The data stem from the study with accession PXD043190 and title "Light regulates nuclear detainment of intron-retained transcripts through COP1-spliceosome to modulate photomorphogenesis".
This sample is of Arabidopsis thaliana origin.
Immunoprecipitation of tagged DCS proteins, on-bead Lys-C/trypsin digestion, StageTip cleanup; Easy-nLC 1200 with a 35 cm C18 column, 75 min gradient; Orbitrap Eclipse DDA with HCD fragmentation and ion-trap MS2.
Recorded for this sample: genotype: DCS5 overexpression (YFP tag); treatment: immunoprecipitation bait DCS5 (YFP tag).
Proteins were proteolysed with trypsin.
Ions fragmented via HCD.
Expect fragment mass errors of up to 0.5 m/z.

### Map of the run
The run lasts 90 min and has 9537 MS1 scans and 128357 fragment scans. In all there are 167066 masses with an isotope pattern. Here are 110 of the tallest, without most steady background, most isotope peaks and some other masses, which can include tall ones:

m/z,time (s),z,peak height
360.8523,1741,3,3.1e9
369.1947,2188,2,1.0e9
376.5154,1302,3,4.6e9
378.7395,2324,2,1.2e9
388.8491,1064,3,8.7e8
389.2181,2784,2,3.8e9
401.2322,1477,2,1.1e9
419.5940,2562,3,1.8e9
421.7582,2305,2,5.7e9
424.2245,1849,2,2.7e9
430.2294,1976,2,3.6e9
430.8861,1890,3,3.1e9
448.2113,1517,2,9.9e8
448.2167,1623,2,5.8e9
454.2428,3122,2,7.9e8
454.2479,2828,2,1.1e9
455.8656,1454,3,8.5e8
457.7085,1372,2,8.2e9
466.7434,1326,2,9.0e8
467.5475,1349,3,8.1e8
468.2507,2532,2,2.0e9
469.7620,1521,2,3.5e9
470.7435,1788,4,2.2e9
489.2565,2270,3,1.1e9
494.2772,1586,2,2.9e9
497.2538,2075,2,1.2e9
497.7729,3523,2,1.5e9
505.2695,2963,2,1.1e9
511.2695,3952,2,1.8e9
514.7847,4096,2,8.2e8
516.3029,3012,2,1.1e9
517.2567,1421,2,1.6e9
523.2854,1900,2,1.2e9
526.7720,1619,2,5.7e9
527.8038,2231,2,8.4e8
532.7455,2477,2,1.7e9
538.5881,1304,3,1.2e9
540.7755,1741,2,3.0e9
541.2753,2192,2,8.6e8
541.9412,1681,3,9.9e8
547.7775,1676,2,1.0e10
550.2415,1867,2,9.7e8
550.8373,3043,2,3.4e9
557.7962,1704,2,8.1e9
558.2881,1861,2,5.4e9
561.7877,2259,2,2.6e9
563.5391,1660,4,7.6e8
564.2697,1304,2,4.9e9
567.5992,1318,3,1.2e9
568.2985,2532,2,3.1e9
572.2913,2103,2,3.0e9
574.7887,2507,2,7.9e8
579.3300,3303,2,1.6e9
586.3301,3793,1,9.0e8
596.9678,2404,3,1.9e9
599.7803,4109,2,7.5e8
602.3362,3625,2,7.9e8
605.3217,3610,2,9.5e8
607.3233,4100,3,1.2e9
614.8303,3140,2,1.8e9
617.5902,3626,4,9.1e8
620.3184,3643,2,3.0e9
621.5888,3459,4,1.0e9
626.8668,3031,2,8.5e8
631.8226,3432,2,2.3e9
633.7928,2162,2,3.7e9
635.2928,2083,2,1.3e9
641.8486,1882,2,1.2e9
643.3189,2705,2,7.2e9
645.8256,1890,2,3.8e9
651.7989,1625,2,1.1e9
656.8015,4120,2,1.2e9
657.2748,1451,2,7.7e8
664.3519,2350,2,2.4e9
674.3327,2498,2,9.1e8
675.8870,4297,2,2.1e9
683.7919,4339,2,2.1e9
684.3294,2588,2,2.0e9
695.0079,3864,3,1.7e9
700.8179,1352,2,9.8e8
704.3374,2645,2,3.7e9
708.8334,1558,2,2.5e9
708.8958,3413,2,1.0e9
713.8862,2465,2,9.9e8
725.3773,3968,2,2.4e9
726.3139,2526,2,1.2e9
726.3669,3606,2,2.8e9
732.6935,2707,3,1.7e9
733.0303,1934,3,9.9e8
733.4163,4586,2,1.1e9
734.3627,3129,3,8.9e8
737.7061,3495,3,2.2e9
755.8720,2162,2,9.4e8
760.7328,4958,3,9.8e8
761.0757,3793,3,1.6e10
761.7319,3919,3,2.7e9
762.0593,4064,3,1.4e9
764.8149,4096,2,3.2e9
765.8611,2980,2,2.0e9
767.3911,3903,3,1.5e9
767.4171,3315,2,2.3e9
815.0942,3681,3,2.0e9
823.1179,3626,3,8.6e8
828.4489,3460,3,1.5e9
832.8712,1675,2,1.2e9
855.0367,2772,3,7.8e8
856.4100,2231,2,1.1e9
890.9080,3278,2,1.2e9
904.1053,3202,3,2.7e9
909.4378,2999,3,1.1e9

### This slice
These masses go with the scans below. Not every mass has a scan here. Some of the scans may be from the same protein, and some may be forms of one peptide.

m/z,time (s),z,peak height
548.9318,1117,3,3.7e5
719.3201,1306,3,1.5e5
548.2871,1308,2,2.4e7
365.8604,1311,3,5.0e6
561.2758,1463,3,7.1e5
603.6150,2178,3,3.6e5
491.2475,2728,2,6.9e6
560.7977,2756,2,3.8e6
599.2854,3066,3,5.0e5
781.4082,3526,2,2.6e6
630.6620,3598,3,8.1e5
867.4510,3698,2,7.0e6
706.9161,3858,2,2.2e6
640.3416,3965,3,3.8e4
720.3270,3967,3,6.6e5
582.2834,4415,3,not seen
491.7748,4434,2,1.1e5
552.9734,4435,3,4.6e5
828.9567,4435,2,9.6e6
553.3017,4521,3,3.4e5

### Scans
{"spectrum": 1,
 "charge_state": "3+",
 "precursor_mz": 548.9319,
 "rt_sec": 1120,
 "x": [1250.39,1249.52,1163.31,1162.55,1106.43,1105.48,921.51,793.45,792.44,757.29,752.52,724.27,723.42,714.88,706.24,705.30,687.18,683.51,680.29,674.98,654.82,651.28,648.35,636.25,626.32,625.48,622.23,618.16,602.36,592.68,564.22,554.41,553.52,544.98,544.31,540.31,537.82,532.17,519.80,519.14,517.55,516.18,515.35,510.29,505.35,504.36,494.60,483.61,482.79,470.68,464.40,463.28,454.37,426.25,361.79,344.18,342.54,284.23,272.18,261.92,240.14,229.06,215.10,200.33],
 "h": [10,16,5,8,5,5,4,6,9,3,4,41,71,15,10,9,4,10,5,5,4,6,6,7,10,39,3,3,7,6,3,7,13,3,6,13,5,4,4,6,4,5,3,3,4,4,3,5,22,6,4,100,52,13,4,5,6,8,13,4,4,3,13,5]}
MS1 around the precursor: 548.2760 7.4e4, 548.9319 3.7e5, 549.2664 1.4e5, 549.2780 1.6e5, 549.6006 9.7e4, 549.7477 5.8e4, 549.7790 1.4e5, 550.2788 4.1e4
First choice: AQPVSGPSESGGSGGKDK
Probability: 0.99
From: Translation initiation factor eIF2B subunit gamma (At5g19485, Q1G3F7)
Peak assignments:
ion	m/z
y5	504.36
y7	648.35
y8	705.30
y9	792.44
y10	921.51
y12	1105.48
y12²⁺	553.52
y13	1162.55
y14	1249.52
y14²⁺	625.48
y15²⁺	674.98
y16²⁺	723.42
y16³⁺	482.79
b6	540.31
b10²⁺	470.68
b8-H2O	706.24
b16-H2O²⁺	683.51
y9 M+1	793.45
y14 M+1	1250.39

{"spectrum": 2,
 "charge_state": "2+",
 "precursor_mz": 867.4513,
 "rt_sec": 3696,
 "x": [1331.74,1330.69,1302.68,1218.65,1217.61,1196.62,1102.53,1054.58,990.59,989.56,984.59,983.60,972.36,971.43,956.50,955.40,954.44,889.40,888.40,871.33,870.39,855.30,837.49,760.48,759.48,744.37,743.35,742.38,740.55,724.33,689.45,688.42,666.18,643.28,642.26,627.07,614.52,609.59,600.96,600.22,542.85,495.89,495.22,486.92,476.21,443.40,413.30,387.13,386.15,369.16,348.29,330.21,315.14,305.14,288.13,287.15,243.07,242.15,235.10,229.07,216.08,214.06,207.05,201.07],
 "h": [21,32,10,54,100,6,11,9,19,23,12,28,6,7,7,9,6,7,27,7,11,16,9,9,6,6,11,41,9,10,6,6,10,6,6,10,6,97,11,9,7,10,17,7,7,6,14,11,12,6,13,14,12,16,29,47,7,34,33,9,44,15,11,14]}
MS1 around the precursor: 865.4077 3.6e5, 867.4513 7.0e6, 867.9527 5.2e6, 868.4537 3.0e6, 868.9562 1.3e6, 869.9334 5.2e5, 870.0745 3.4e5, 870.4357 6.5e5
First choice: YALKPDAETLDIVNTA
Probability: 0.99
From: hypothetical protein (At3g17020, A0A384KJY5)
Peak assignments:
ion	m/z
y3	305.14
b2	235.10
b3	348.29
b4	476.21
b6	688.42
b7	759.48
b8	888.40
b9	989.56
b9²⁺	495.22
b10	1102.53
b11	1217.61
b11²⁺	609.59
b12	1330.69
y3-H2O	287.15
y4-H2O	386.15
b3-H2O	330.21
b7-NH3	742.38
b8-H2O	870.39
b9-H2O	971.43
a2	207.05
a12	1302.68
b7-NH3 M+1	743.35
b8 M+1	889.40
b11 M+1	1218.65
b12 M+1	1331.74

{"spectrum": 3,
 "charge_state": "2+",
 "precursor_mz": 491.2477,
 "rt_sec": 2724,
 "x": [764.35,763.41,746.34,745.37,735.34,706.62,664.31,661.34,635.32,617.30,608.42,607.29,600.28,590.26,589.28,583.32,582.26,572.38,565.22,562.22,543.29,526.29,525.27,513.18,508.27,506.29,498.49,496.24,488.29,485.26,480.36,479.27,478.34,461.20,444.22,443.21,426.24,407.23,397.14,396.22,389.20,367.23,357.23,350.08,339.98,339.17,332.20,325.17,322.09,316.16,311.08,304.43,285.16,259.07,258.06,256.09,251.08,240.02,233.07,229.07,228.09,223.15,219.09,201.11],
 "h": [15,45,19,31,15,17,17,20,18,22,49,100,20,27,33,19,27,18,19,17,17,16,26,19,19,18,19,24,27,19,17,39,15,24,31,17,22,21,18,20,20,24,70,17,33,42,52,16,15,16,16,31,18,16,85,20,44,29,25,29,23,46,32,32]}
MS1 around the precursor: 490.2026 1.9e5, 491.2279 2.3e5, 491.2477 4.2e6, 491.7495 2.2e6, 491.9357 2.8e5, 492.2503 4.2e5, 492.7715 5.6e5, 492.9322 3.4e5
First choice: YSVEQVGVT
Probability: 0.99
From: Photosystem II CP47 reaction center protein (psbB, P56777)
Peak assignments:
ion	m/z
y2	219.09
b2	251.08
b3	350.08
b4	479.27
b5	607.29
b7	763.41
y5-H2O	485.26
b2-H2O	233.07
b3-H2O	332.20
b4-H2O	461.20
b5-H2O	589.28
b7-H2O	745.37
a2	223.15
b4 M+1	480.36
b5 M+1	608.42
b7 M+1	764.35

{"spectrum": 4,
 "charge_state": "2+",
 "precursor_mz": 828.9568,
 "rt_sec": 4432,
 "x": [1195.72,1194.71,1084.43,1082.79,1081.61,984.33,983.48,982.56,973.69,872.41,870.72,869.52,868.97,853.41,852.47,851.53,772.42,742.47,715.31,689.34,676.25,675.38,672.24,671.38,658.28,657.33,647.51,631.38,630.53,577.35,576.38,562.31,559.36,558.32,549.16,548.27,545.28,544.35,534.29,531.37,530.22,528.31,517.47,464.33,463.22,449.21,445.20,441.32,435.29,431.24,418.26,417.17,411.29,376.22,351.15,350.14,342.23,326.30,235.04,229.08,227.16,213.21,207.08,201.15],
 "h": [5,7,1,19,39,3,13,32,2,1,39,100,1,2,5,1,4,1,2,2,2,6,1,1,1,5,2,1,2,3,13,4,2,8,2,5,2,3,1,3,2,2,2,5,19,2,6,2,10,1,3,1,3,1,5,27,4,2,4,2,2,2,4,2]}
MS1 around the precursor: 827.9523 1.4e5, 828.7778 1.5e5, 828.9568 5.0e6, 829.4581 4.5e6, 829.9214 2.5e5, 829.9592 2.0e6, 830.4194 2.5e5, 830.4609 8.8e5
First choice: SFDLIVLPGGLNGAQR
Probability: 0.99
From: Protein DJ-1 homolog A (DJ1A, Q9FPF0)
Peak assignments:
ion	m/z
y4	431.24
y5	545.28
y8	772.42
y9	869.52
y10	982.56
y11	1081.61
y12	1194.71
b2	235.04
b3	350.14
b4	463.22
b5	576.38
b6	675.38
y9-NH3	852.47
b4-H2O	445.20
b5-H2O	558.32
b6-H2O	657.33
a2	207.08
a5	548.27
a6	647.51
y9²⁺ or a4	435.29
b3 M+1	351.15
b4 M+1	464.33
b5-H2O M+1	559.36
b5 M+1	577.35
b6 M+1	676.25
y9-NH3 M+1	853.41
y10 M+1	983.48
y11 M+1	1082.79
y12 M+1	1195.72

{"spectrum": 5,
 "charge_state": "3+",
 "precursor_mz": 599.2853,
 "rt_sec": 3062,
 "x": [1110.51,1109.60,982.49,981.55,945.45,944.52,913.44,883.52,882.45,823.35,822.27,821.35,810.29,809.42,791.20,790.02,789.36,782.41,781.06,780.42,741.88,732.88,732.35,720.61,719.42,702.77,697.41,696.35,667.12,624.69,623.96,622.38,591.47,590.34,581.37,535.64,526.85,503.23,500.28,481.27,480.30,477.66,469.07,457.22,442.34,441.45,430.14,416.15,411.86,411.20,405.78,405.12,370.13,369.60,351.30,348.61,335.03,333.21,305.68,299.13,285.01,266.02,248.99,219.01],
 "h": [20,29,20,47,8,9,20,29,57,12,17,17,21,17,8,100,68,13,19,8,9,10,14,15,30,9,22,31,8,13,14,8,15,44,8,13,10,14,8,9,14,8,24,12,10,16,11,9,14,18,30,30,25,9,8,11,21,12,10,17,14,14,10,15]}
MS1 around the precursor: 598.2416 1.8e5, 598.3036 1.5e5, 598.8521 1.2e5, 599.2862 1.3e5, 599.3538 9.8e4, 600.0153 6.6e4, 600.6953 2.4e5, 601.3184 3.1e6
First choice: SMPSFHQVYESGLGTR
Probability: 0.99
From: Translation initiation factor eIF2B subunit gamma (At5g19485, Q1G3F7)
Peak assignments:
ion	m/z
y3	333.21
y5	503.23
y6	590.34
y7	719.42
y8	882.45
y9	981.55
y10	1109.60
y11²⁺	623.96
y14²⁺	789.36
y6 M+1	591.47
y7 M+1	720.61
y8 M+1	883.52
y9 M+1	982.49
y10 M+1	1110.51

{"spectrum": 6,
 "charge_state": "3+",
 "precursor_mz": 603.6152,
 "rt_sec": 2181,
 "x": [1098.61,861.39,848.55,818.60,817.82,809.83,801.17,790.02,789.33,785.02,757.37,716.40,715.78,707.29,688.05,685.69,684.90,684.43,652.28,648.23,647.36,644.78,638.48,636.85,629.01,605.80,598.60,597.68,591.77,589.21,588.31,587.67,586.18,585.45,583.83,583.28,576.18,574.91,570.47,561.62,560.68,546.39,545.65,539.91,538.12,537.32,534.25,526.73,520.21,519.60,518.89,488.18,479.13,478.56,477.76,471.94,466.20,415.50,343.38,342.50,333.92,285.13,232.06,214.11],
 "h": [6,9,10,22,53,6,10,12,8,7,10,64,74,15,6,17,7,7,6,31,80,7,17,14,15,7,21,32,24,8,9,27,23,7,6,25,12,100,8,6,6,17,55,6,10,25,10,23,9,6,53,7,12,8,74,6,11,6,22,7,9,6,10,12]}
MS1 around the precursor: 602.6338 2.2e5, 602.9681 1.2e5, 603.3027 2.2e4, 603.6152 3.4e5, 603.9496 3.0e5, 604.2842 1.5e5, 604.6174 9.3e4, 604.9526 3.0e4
First choice: SSGFHQELRDDTGFGR
Probability: 0.99
From: Nuclear pore complex protein NUP160 (NUP160, Q9C811)
Peak assignments:
ion	m/z
y5	537.32
y6	652.28
y9²⁺	518.89
y10²⁺	583.28
y11²⁺	647.36
y15²⁺	861.39
y15³⁺	574.91
b11²⁺	636.85
y5-NH3	520.21
y11-H2O²⁺	638.48
b10-H2O²⁺	570.47
a5	488.18
b3-H2O or y2-H2O	214.11
y2 or b3	232.06
y12³⁺ or b13³⁺	477.76
b14³⁺ or y13³⁺	526.73
y14³⁺ or b15³⁺	545.65
b13²⁺ or y12²⁺	715.78
y13²⁺ or b14²⁺	789.33
b15²⁺ or y14²⁺	817.82
p-H2O³⁺	597.68
y5 M+1	538.12

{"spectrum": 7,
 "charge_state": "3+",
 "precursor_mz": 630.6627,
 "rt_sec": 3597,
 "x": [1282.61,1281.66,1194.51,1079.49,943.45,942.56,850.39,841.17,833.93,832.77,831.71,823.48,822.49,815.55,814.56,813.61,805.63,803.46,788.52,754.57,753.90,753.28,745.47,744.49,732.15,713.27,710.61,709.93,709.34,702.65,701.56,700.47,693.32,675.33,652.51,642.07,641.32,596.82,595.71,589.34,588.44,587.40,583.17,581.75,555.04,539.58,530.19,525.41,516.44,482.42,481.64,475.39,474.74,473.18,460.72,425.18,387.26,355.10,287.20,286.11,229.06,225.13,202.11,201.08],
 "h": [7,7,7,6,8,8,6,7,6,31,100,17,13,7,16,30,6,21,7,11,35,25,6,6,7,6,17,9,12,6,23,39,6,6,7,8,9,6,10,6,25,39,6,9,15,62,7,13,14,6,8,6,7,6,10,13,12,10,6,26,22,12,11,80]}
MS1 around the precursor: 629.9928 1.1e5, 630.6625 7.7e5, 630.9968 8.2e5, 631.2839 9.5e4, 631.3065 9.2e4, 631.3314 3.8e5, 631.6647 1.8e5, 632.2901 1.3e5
First choice: DLGVSHSDHEILAEVLR
Probability: 0.99
From: Nuclear pore complex protein NUP160 (NUP160, Q9C811)
Peak assignments:
ion	m/z
y3	387.26
y4	516.44
y5	587.40
y6	700.47
y7	813.61
y8	942.56
y9	1079.49
y10	1194.51
y11	1281.66
y11²⁺	641.32
y12²⁺	709.93
y13²⁺	753.28
y15²⁺	831.71
y15³⁺	555.04
b2	229.06
b3	286.11
b9²⁺	474.74
b10²⁺	539.58
b11²⁺	595.71
b12²⁺	652.51
y15-H2O²⁺	822.49
a2	201.08
y6 M+1	701.56
y7 M+1	814.56
y11 M+1	1282.61

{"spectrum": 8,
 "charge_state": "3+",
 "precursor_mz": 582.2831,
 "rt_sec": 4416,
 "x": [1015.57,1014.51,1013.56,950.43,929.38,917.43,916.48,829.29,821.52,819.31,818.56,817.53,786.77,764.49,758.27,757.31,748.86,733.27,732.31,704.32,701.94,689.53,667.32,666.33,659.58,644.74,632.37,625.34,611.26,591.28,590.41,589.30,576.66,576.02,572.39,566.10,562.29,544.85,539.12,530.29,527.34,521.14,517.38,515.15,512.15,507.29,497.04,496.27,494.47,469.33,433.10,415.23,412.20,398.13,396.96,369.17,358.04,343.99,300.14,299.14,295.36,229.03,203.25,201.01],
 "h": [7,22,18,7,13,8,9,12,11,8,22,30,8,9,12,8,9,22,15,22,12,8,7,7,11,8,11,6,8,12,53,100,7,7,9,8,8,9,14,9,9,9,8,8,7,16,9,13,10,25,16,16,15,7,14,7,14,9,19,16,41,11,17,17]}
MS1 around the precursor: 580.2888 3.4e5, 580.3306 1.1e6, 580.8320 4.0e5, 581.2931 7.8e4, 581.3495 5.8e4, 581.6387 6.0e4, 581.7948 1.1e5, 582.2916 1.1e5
First choice: AVFDPSDPVLDPMWR
Probability: 0.99
From: Photosystem II CP47 reaction center protein (psbB, P56777)
Peak assignments:
ion	m/z
y4	589.30
y4²⁺	295.36
y5	704.32
y6	817.53
y7	916.48
y8	1013.56
y8²⁺	507.29
b5	530.29
b7	732.31
b8	829.29
b3-H2O	300.14
b4-H2O or b8²⁺	415.23

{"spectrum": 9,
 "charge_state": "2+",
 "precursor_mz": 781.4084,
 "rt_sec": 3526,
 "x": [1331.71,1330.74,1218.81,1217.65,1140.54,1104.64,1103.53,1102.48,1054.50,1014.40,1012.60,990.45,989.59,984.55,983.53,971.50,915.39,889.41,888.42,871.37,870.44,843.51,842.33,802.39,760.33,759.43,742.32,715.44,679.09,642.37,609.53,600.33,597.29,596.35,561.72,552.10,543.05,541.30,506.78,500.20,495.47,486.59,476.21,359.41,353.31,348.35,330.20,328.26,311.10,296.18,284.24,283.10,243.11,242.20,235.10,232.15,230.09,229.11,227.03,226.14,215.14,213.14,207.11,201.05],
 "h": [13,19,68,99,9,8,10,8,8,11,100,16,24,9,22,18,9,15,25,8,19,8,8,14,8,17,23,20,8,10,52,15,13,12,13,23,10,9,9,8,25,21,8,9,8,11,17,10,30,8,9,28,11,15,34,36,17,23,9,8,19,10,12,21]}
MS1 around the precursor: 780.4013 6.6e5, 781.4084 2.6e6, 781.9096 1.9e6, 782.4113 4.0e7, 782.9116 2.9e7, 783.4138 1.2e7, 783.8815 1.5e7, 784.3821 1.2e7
Relative to scan 2, this peptide measures about 172.09 Da lighter. Recurring here: that scan's b4, b7, b8, b9²⁺, b10, b11, b11²⁺ and b12.
First choice: YALKPDAETLDIVN
Probability: 0.98
From: hypothetical protein (At3g17020, A0A384KJY5)
Peak assignments:
ion	m/z
y2	232.15
b2	235.10
b3	348.35
b4	476.21
b7	759.43
b8	888.42
b9²⁺	495.47
b10	1102.48
b11	1217.65
b11²⁺	609.53
b12	1330.74
b13²⁺	715.44
y2-NH3	215.14
y3-NH3	328.26
b3-H2O	330.20
b7-NH3	742.32
b8-H2O	870.44
a2	207.11
b9-H2O or y9-H2O	971.50
y9 or b9	989.59
b7 M+1	760.33
b8-H2O M+1	871.37
b8 M+1	889.41
b11 M+1	1218.81
b12 M+1	1331.71

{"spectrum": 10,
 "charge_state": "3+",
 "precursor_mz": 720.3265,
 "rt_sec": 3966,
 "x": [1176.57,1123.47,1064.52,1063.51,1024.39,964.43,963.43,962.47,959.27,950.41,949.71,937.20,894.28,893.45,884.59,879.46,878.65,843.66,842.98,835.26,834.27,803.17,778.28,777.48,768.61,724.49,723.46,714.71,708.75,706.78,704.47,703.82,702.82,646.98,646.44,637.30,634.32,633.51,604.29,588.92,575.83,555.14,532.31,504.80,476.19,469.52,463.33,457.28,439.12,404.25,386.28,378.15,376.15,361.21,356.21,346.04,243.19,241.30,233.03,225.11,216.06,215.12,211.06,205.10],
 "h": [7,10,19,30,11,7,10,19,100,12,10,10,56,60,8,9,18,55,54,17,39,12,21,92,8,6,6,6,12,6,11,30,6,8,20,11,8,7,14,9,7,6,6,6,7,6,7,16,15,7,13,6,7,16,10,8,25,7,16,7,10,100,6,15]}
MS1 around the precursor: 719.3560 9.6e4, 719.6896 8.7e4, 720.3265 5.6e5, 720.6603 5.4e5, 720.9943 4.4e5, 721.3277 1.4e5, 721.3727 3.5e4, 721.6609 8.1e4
First choice: EIMTMFDDLTKDDQDSVR
Probability: 0.99
From: Serine/threonine-protein phosphatase 2A 65 kDa regulatory subunit A alpha isoform (PP2AA1, Q38845)
Peak assignments:
ion	m/z
y3	361.21
y4	476.19
y5	604.29
y7	834.27
y8	962.47
y9	1063.51
y9²⁺	532.31
y10	1176.57
y10²⁺	588.92
y11²⁺	646.44
y12²⁺	703.82
y13²⁺	777.48
y14²⁺	842.98
y15²⁺	893.45
y16²⁺	959.27
b2	243.19
y11-H2O²⁺	637.30
y15-H2O²⁺	884.59
b2-H2O	225.11
b3-H2O	356.21
b4-H2O	457.28
a2	215.12
y16-NH3²⁺ or y16-H2O²⁺	950.41
y7 M+1	835.26
y8 M+1	963.43
y9 M+1	1064.52

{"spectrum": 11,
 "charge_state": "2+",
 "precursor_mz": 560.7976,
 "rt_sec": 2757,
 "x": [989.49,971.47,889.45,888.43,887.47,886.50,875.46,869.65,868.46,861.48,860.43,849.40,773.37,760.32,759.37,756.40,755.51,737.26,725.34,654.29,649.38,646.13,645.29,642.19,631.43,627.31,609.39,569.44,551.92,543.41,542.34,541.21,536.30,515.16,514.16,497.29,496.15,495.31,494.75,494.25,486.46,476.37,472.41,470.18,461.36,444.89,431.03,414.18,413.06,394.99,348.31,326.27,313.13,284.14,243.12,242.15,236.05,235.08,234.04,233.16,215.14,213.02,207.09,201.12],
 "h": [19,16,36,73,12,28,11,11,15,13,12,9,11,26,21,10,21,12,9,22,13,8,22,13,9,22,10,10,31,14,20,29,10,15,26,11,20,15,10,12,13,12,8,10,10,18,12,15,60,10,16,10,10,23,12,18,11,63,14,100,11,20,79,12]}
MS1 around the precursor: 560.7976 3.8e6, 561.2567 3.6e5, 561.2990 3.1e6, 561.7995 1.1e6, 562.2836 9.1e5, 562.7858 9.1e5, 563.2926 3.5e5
Relative to scan 9, the neutral mass is about 441.22 Da lighter. Shared peaks include that scan's b2, b3, b4, b7 and b8.
First choice: YALKPDAETL
Probability: 0.99
From: hypothetical protein (At3g17020, A0A384KJY5)
Peak assignments:
ion	m/z
y2	233.16
y6	645.29
y7	773.37
y8	886.50
b2	235.08
b3	348.31
b4	476.37
b7	759.37
b8	888.43
b9	989.49
y2-H2O	215.14
y6-H2O	627.31
y8-H2O	868.46
b9-H2O	971.47
a2	207.09
p-H2O²⁺	551.92
y6 M+1	646.13
y8-H2O M+1	869.65
y8 M+1	887.47
b8 M+1	889.45

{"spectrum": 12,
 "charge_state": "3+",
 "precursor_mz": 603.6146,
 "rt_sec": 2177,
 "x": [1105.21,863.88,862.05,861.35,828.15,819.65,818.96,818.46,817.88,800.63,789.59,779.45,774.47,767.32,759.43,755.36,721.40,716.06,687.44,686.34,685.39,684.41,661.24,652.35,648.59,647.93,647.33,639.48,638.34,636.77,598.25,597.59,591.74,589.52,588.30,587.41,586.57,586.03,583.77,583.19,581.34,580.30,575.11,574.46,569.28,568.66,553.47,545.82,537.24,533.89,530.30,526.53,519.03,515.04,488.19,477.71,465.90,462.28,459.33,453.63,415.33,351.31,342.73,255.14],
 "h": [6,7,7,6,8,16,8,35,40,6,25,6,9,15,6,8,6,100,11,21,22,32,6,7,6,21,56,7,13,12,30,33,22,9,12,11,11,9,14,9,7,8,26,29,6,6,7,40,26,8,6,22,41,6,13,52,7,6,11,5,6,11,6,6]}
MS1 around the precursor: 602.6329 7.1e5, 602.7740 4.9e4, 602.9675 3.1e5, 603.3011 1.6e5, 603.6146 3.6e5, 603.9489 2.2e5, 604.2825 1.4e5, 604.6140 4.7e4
The same precursor as scan 6 and at about the same time. The peaks in common include scan 6's b11²⁺, y5, y6, y9²⁺, y10²⁺, y11²⁺ and y15²⁺.
First choice: SSGFHQELRDDTGFGR
Probability: 0.99
From: Nuclear pore complex protein NUP160 (NUP160, Q9C811)
Peak assignments:
ion	m/z
y5	537.24
y6	652.35
y7	767.32
y8²⁺	462.28
y9²⁺	519.03
y10²⁺	583.77
y11²⁺	647.33
y15²⁺	861.35
b11²⁺	636.77
y11-H2O²⁺	638.34
b7-H2O	755.36
a5	488.19
y12³⁺ or b13³⁺	477.71
y14³⁺ or b15³⁺	545.82
y12²⁺ or b13²⁺	716.06
y13²⁺ or b14²⁺	789.59
y14²⁺ or b15²⁺	817.88
p-H2O³⁺	597.59

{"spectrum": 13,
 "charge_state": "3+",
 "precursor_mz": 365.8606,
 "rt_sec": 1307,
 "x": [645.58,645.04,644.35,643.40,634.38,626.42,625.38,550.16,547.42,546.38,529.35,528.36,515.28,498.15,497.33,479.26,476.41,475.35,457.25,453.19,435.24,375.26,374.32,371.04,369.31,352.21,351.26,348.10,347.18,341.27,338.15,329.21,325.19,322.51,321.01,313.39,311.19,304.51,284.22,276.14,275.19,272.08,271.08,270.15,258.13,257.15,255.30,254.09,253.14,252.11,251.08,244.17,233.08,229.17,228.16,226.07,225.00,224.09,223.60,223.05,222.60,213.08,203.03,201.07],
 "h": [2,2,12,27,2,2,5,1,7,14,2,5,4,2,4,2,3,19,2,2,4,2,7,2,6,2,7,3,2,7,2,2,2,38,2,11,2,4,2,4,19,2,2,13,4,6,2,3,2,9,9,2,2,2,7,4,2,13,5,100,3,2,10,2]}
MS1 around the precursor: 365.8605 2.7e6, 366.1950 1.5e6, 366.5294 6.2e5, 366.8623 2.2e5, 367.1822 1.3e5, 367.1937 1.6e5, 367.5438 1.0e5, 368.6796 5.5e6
First choice: SYSDPATVKK
Probability: 0.99
From: Photosystem II CP47 reaction center protein (psbB, P56777)
Peak assignments:
ion	m/z
y2	275.19
y3	374.32
y4	475.35
y5	546.38
y6	643.40
y6²⁺	322.51
b2	251.08
b4	453.19
y2-H2O	257.15
y6-H2O²⁺	313.39
b2-H2O	233.08
a2	223.05
y3 M+1	375.26
y4 M+1	476.41
y5 M+1	547.42
y6 M+1	644.35

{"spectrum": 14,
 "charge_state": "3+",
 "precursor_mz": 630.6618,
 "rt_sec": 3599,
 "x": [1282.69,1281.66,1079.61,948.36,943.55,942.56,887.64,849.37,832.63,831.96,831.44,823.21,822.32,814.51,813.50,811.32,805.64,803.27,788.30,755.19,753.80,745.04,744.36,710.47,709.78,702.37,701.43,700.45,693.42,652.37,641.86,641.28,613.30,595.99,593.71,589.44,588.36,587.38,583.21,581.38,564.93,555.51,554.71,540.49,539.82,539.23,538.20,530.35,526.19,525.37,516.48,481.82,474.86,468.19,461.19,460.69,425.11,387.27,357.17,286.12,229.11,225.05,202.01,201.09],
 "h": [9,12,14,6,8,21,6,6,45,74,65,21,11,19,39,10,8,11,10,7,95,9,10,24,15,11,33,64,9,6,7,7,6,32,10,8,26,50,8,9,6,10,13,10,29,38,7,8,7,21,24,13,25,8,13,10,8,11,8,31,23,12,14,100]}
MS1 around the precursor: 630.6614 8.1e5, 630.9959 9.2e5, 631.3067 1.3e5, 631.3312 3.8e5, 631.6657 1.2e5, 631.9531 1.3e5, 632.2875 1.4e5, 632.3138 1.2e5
Same precursor as scan 7 and at about the same time. The peaks in common include scan 7's y7, y8, y9, y11, y11²⁺, y12²⁺, y15²⁺ and y15³⁺.
First choice: DLGVSHSDHEILAEVLR
Probability: 0.99
From: Nuclear pore complex protein NUP160 (NUP160, Q9C811)
Peak assignments:
ion	m/z
y3	387.27
y5	587.38
y6	700.45
y7	813.50
y8	942.56
y9	1079.61
y9²⁺	540.49
y11	1281.66
y11²⁺	641.28
y12²⁺	709.78
y13²⁺	753.80
y14²⁺	803.27
y15²⁺	831.44
y15³⁺	554.71
b2	229.11
b3	286.12
b8	811.32
b9	948.36
b9²⁺	474.86
b10²⁺	539.23
b11²⁺	595.99
b12²⁺	652.37
b10-H2O²⁺	530.35
b16-H2O²⁺	849.37
a2	201.09
a4	357.17
y6 M+1	701.43
y7 M+1	814.51
y8 M+1	943.55
y11 M+1	1282.69

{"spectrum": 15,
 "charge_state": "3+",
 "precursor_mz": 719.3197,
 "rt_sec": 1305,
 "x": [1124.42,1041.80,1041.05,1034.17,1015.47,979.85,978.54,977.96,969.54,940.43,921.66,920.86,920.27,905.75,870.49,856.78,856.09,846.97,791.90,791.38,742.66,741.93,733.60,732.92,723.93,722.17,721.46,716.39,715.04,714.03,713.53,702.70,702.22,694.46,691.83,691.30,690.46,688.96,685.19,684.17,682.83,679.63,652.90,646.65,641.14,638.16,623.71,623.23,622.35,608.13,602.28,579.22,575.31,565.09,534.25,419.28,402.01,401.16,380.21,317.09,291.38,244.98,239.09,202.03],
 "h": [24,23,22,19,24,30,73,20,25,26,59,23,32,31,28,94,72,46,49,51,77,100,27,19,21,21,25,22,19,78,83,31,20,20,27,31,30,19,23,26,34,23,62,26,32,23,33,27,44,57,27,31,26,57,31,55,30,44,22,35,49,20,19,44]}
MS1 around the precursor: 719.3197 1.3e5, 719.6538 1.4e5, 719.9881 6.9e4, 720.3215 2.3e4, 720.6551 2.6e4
First choice: SNDEEVTHSPDRSPADQGSK
Probability: 0.99
From: Nuclear pore complex protein NUP160 (NUP160, Q9C811)
Peak assignments:
ion	m/z
y3	291.38
y4	419.28
y5	534.25
y7	702.22
y11²⁺	579.22
y13²⁺	691.30
y14²⁺	741.93
y15²⁺	791.38
y16²⁺	856.09
y17²⁺	920.27
y18²⁺	977.96
y19³⁺	690.46
b2	202.03
b3	317.09
b5	575.31
y14-H2O²⁺	732.92
p-H2O³⁺	713.53

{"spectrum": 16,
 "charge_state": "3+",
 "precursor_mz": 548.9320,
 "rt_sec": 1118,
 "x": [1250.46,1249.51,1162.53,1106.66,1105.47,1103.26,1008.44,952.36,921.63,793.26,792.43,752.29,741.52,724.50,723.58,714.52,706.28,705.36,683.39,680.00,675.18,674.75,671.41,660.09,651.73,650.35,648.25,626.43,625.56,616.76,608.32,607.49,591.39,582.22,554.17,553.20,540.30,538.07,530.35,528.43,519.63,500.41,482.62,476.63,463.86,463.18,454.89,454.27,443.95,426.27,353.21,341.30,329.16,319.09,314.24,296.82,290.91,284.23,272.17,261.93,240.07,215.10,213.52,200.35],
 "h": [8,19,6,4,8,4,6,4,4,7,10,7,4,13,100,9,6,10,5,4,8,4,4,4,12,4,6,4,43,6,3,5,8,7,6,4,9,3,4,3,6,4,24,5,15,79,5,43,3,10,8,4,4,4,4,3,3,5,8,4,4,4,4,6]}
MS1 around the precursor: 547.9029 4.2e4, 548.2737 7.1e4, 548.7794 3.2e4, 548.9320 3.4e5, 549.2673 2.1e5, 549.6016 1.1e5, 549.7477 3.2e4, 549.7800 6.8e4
The same precursor as scan 1 and at about the same time. Shared peaks include that scan's y12, y12²⁺, y13, y14, y14²⁺, y15²⁺, y16²⁺ and y16³⁺.
First choice: AQPVSGPSESGGSGGKDK
Probability: 0.99
From: Translation initiation factor eIF2B subunit gamma (At5g19485, Q1G3F7)
Peak assignments:
ion	m/z
y6	591.39
y7	648.25
y8	705.36
y8²⁺	353.21
y9	792.43
y10	921.63
y11	1008.44
y12	1105.47
y12²⁺	553.20
y13	1162.53
y14	1249.51
y14²⁺	625.56
y15²⁺	675.18
y16²⁺	723.58
y16³⁺	482.62
b6	540.30
y16-H2O²⁺	714.52
y12 M+1	1106.66
y14 M+1	1250.46

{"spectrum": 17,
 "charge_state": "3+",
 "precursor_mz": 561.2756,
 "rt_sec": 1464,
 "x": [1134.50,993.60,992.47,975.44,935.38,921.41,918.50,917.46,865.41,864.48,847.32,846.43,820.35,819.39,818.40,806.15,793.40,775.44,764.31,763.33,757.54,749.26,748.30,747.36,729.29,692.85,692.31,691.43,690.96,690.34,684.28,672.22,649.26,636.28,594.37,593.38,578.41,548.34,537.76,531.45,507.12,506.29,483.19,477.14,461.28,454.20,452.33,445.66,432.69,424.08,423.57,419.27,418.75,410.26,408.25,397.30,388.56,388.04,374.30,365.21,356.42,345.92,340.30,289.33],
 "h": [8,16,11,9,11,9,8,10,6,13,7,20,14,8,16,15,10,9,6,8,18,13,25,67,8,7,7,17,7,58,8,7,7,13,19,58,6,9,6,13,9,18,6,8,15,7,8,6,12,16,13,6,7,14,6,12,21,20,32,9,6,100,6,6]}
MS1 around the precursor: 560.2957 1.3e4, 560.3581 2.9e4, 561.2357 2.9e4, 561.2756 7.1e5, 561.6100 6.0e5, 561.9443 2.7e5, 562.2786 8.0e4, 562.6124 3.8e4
First choice: APELHTGGTAGPSSNSAK
Probability: 0.99
From: Mitochondrial import receptor subunit TOM20-4 (TOM20-4, P82805)
Peak assignments:
ion	m/z
y4	419.27
y5	506.29
y6	593.38
y7	690.34
y7²⁺	345.92
y8	747.36
y8²⁺	374.30
y9	818.40
y13	1134.50
y14²⁺	636.28
y15²⁺	692.85
y16²⁺	757.54
y17²⁺	806.15
b5	548.34
b6	649.26
b8	763.33
b9	864.48
b9²⁺	432.69
b10	935.38
b11	992.47
y8-H2O	729.29
b9-H2O	846.43
b10-H2O	917.46
y6 M+1	594.37
y8 M+1	748.30
y9 M+1	819.39
b9-H2O M+1	847.32
b9 M+1	865.41

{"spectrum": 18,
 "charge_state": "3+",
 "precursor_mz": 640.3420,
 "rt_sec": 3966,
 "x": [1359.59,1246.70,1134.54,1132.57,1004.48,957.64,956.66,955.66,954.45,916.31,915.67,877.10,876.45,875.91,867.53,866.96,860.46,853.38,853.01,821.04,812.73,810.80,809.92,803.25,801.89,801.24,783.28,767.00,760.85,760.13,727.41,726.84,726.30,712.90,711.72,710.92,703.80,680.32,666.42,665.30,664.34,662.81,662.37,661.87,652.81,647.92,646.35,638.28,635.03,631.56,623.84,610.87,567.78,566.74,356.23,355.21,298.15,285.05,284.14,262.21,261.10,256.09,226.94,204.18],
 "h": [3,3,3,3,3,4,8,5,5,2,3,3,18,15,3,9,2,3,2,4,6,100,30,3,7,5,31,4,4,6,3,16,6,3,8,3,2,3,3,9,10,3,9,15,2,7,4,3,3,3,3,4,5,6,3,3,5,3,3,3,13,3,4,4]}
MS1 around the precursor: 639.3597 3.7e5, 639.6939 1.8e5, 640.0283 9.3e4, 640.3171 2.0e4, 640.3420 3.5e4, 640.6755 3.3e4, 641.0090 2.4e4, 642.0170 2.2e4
First choice: not identified

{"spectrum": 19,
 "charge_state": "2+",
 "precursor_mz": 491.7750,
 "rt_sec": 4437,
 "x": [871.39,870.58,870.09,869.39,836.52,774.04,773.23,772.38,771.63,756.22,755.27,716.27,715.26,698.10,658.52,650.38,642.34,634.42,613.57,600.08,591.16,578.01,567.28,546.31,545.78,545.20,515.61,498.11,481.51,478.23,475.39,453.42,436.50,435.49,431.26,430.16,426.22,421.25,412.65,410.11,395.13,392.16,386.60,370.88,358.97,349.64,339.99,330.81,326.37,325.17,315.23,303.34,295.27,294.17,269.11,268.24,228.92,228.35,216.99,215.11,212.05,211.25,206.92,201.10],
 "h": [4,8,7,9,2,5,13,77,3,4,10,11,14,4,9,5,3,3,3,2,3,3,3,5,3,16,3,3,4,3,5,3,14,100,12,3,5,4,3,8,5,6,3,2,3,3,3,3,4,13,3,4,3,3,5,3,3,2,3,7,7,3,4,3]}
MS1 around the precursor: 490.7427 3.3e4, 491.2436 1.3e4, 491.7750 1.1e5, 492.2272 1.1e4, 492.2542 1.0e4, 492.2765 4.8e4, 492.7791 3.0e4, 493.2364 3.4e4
Against scan 4, the neutral mass is about 674.36 Da lighter. The two peak together, so the shorter may have broken off the longer in the ion source. Recurring here: scan 4's y4, y5, y8 and y9.
First choice: LPGGLNGAQR
Probability: 0.99
From: Protein DJ-1 homolog A (DJ1A, Q9FPF0)
Peak assignments:
ion	m/z
y4	431.26
y5	545.20
y6	658.52
y7	715.26
y8	772.38
y9	869.39
y9²⁺	435.49
b2	211.25
b3	268.24
b4	325.17
y8-NH3	755.27
y8-NH3 M+1	756.22
y8 M+1	773.23

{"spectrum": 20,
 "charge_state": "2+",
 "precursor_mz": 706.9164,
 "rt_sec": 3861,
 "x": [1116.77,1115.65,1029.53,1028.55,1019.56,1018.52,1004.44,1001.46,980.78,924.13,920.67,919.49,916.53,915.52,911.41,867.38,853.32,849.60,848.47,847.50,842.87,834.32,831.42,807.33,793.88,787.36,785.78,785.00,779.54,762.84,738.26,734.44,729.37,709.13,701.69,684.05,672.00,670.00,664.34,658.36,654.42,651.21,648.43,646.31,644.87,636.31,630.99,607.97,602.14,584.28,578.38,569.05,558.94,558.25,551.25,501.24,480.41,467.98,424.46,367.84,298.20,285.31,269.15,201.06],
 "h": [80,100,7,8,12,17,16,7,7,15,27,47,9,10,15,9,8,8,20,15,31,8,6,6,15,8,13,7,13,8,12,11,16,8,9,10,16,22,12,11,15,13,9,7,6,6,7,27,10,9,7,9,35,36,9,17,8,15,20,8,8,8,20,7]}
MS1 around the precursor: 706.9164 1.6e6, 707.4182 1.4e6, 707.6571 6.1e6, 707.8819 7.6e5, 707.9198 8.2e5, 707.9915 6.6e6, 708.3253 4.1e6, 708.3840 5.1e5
First choice: ALLPVANRPVLSY
Probability: 0.99
From: Translation initiation factor eIF2B subunit gamma (At5g19485, Q1G3F7)
Peak assignments:
ion	m/z
y2	269.15
y5	578.38
y6	734.44
y6²⁺	367.84
y7	848.47
y8	919.49
y9	1018.52
y10	1115.65
y10²⁺	558.25
b3	298.20
y7-NH3	831.42
y9-NH3	1001.46
b9-NH3	915.52
y7 M+1	849.60
y8 M+1	920.67
y9 M+1	1019.56
y10 M+1	1116.77

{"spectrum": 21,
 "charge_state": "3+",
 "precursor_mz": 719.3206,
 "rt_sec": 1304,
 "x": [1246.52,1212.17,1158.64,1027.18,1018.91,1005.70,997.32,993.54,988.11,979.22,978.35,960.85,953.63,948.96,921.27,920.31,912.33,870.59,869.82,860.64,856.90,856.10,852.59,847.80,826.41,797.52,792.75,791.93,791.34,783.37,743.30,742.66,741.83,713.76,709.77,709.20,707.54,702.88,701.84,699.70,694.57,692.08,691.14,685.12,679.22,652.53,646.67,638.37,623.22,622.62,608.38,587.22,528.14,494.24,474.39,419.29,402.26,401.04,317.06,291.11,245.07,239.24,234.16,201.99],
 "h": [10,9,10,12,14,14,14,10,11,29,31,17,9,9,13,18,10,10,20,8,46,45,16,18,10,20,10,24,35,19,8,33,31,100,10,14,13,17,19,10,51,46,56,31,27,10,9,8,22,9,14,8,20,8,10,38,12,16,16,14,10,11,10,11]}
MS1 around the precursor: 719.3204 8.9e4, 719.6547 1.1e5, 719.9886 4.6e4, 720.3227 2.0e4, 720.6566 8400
Same precursor as scan 15 and at about the same time. Shared peaks include that scan's y3, y4, y13²⁺, y14²⁺, y15²⁺, y16²⁺, y17²⁺ and y18²⁺.
First choice: SNDEEVTHSPDRSPADQGSK
Probability: 0.99
From: Nuclear pore complex protein NUP160 (NUP160, Q9C811)
Peak assignments:
ion	m/z
y2	234.16
y3	291.11
y4	419.29
y13²⁺	691.14
y14²⁺	741.83
y15²⁺	791.34
y15³⁺	528.14
y16²⁺	856.10
y17²⁺	920.31
y18²⁺	978.35
y18³⁺	652.53
b2	201.99
b3	317.06
b8	912.33
b16²⁺	869.82
b19²⁺	1005.70
y6-H2O	587.22
y12²⁺ or b17³⁺	622.62
p-H2O³⁺	713.76

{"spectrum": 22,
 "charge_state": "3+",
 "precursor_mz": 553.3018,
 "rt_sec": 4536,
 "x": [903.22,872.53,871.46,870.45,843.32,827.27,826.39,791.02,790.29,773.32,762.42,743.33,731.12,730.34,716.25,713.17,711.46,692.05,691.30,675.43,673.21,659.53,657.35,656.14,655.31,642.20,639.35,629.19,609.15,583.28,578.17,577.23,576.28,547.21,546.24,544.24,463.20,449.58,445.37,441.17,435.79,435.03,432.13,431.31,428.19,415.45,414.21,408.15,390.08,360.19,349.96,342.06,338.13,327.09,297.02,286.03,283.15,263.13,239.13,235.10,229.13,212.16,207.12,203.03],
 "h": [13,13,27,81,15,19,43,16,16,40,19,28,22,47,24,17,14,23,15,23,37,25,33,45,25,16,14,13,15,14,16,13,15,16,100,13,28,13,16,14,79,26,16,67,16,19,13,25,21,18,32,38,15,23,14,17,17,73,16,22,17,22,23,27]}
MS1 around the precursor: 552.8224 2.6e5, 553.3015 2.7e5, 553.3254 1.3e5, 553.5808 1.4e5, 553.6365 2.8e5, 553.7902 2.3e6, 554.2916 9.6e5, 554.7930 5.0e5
Relative to scan 4, the neutral mass is about 0.98 Da heavier. The peaks in common include that scan's b2, b3, b4, b5, b6 and y4.
First choice: SFDLIVLPGGLN(deam)GAQR
Probability: 0.95
From: Protein DJ-1 homolog A (DJ1A, Q9FPF0)
Peak assignments:
ion	m/z
y4	431.31
y5	546.24
y7	716.25
y8	773.32
y9	870.45
y9²⁺	435.79
b2	235.10
b3	349.96
b4	463.20
b5	576.28
b6	675.43
y4-NH3	414.21
a2	207.12
y4 M+1	432.13
y5 M+1	547.21
y9 M+1	871.46

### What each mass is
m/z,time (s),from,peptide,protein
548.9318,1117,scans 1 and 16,AQPVSGPSESGGSGGKDK,Translation initiation factor eIF2B subunit gamma (Q1G3F7)
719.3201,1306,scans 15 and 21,SNDEEVTHSPDRSPADQGSK,NUP160
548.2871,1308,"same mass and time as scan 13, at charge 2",SYSDPATVKK,psbB
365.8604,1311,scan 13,SYSDPATVKK,psbB
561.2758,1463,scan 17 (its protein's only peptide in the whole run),APELHTGGTAGPSSNSAK,TOM20-4 (rests on one peptide)
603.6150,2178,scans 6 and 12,SSGFHQELRDDTGFGR,NUP160
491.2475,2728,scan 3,YSVEQVGVT,psbB
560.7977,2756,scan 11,YALKPDAETL,hypothetical protein (A0A384KJY5)
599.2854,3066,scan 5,SMPSFHQVYESGLGTR,Translation initiation factor eIF2B subunit gamma (Q1G3F7)
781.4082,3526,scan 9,YALKPDAETLDIVN,hypothetical protein (A0A384KJY5)
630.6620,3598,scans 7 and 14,DLGVSHSDHEILAEVLR,NUP160
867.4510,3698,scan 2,YALKPDAETLDIVNTA,hypothetical protein (A0A384KJY5)
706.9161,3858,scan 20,ALLPVANRPVLSY,Translation initiation factor eIF2B subunit gamma (Q1G3F7)
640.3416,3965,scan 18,unknown,-
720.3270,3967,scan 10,EIMTMFDDLTKDDQDSVR,PP2AA1
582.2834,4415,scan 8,AVFDPSDPVLDPMWR,psbB
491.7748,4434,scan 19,LPGGLNGAQR,DJ1A
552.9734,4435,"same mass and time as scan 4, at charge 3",SFDLIVLPGGLNGAQR,DJ1A
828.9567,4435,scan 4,SFDLIVLPGGLNGAQR,DJ1A
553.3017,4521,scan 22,SFDLIVLPGGLN(deam)GAQR,DJ1A

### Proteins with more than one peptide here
- Scans 1, 5, 16 and 20: 3 peptides of Translation initiation factor eIF2B subunit gamma (At5g19485, Q1G3F7). These scans cover residues 27-39, 139-156 and 284-299 of its 456 residues.
- Scans 2, 9 and 11: 3 peptides of hypothetical protein (At3g17020, A0A384KJY5). These scans cover residues 78-93 of its 163 residues.
- Scans 3, 8 and 13: 3 peptides of Photosystem II CP47 reaction center protein (psbB, P56777). These scans cover residues 43-57, 390-398 and 410-419 of its 508 residues.
- Scans 4, 19 and 22: 2 peptides of Protein DJ-1 homolog A (DJ1A, Q9FPF0). These scans cover residues 273-288 of its 392 residues.
- Scans 6, 7, 12, 14, 15 and 21: 3 peptides of Nuclear pore complex protein NUP160 (NUP160, Q9C811). These scans cover residues 205-220, 545-561 and 1309-1328 of its 1495 residues.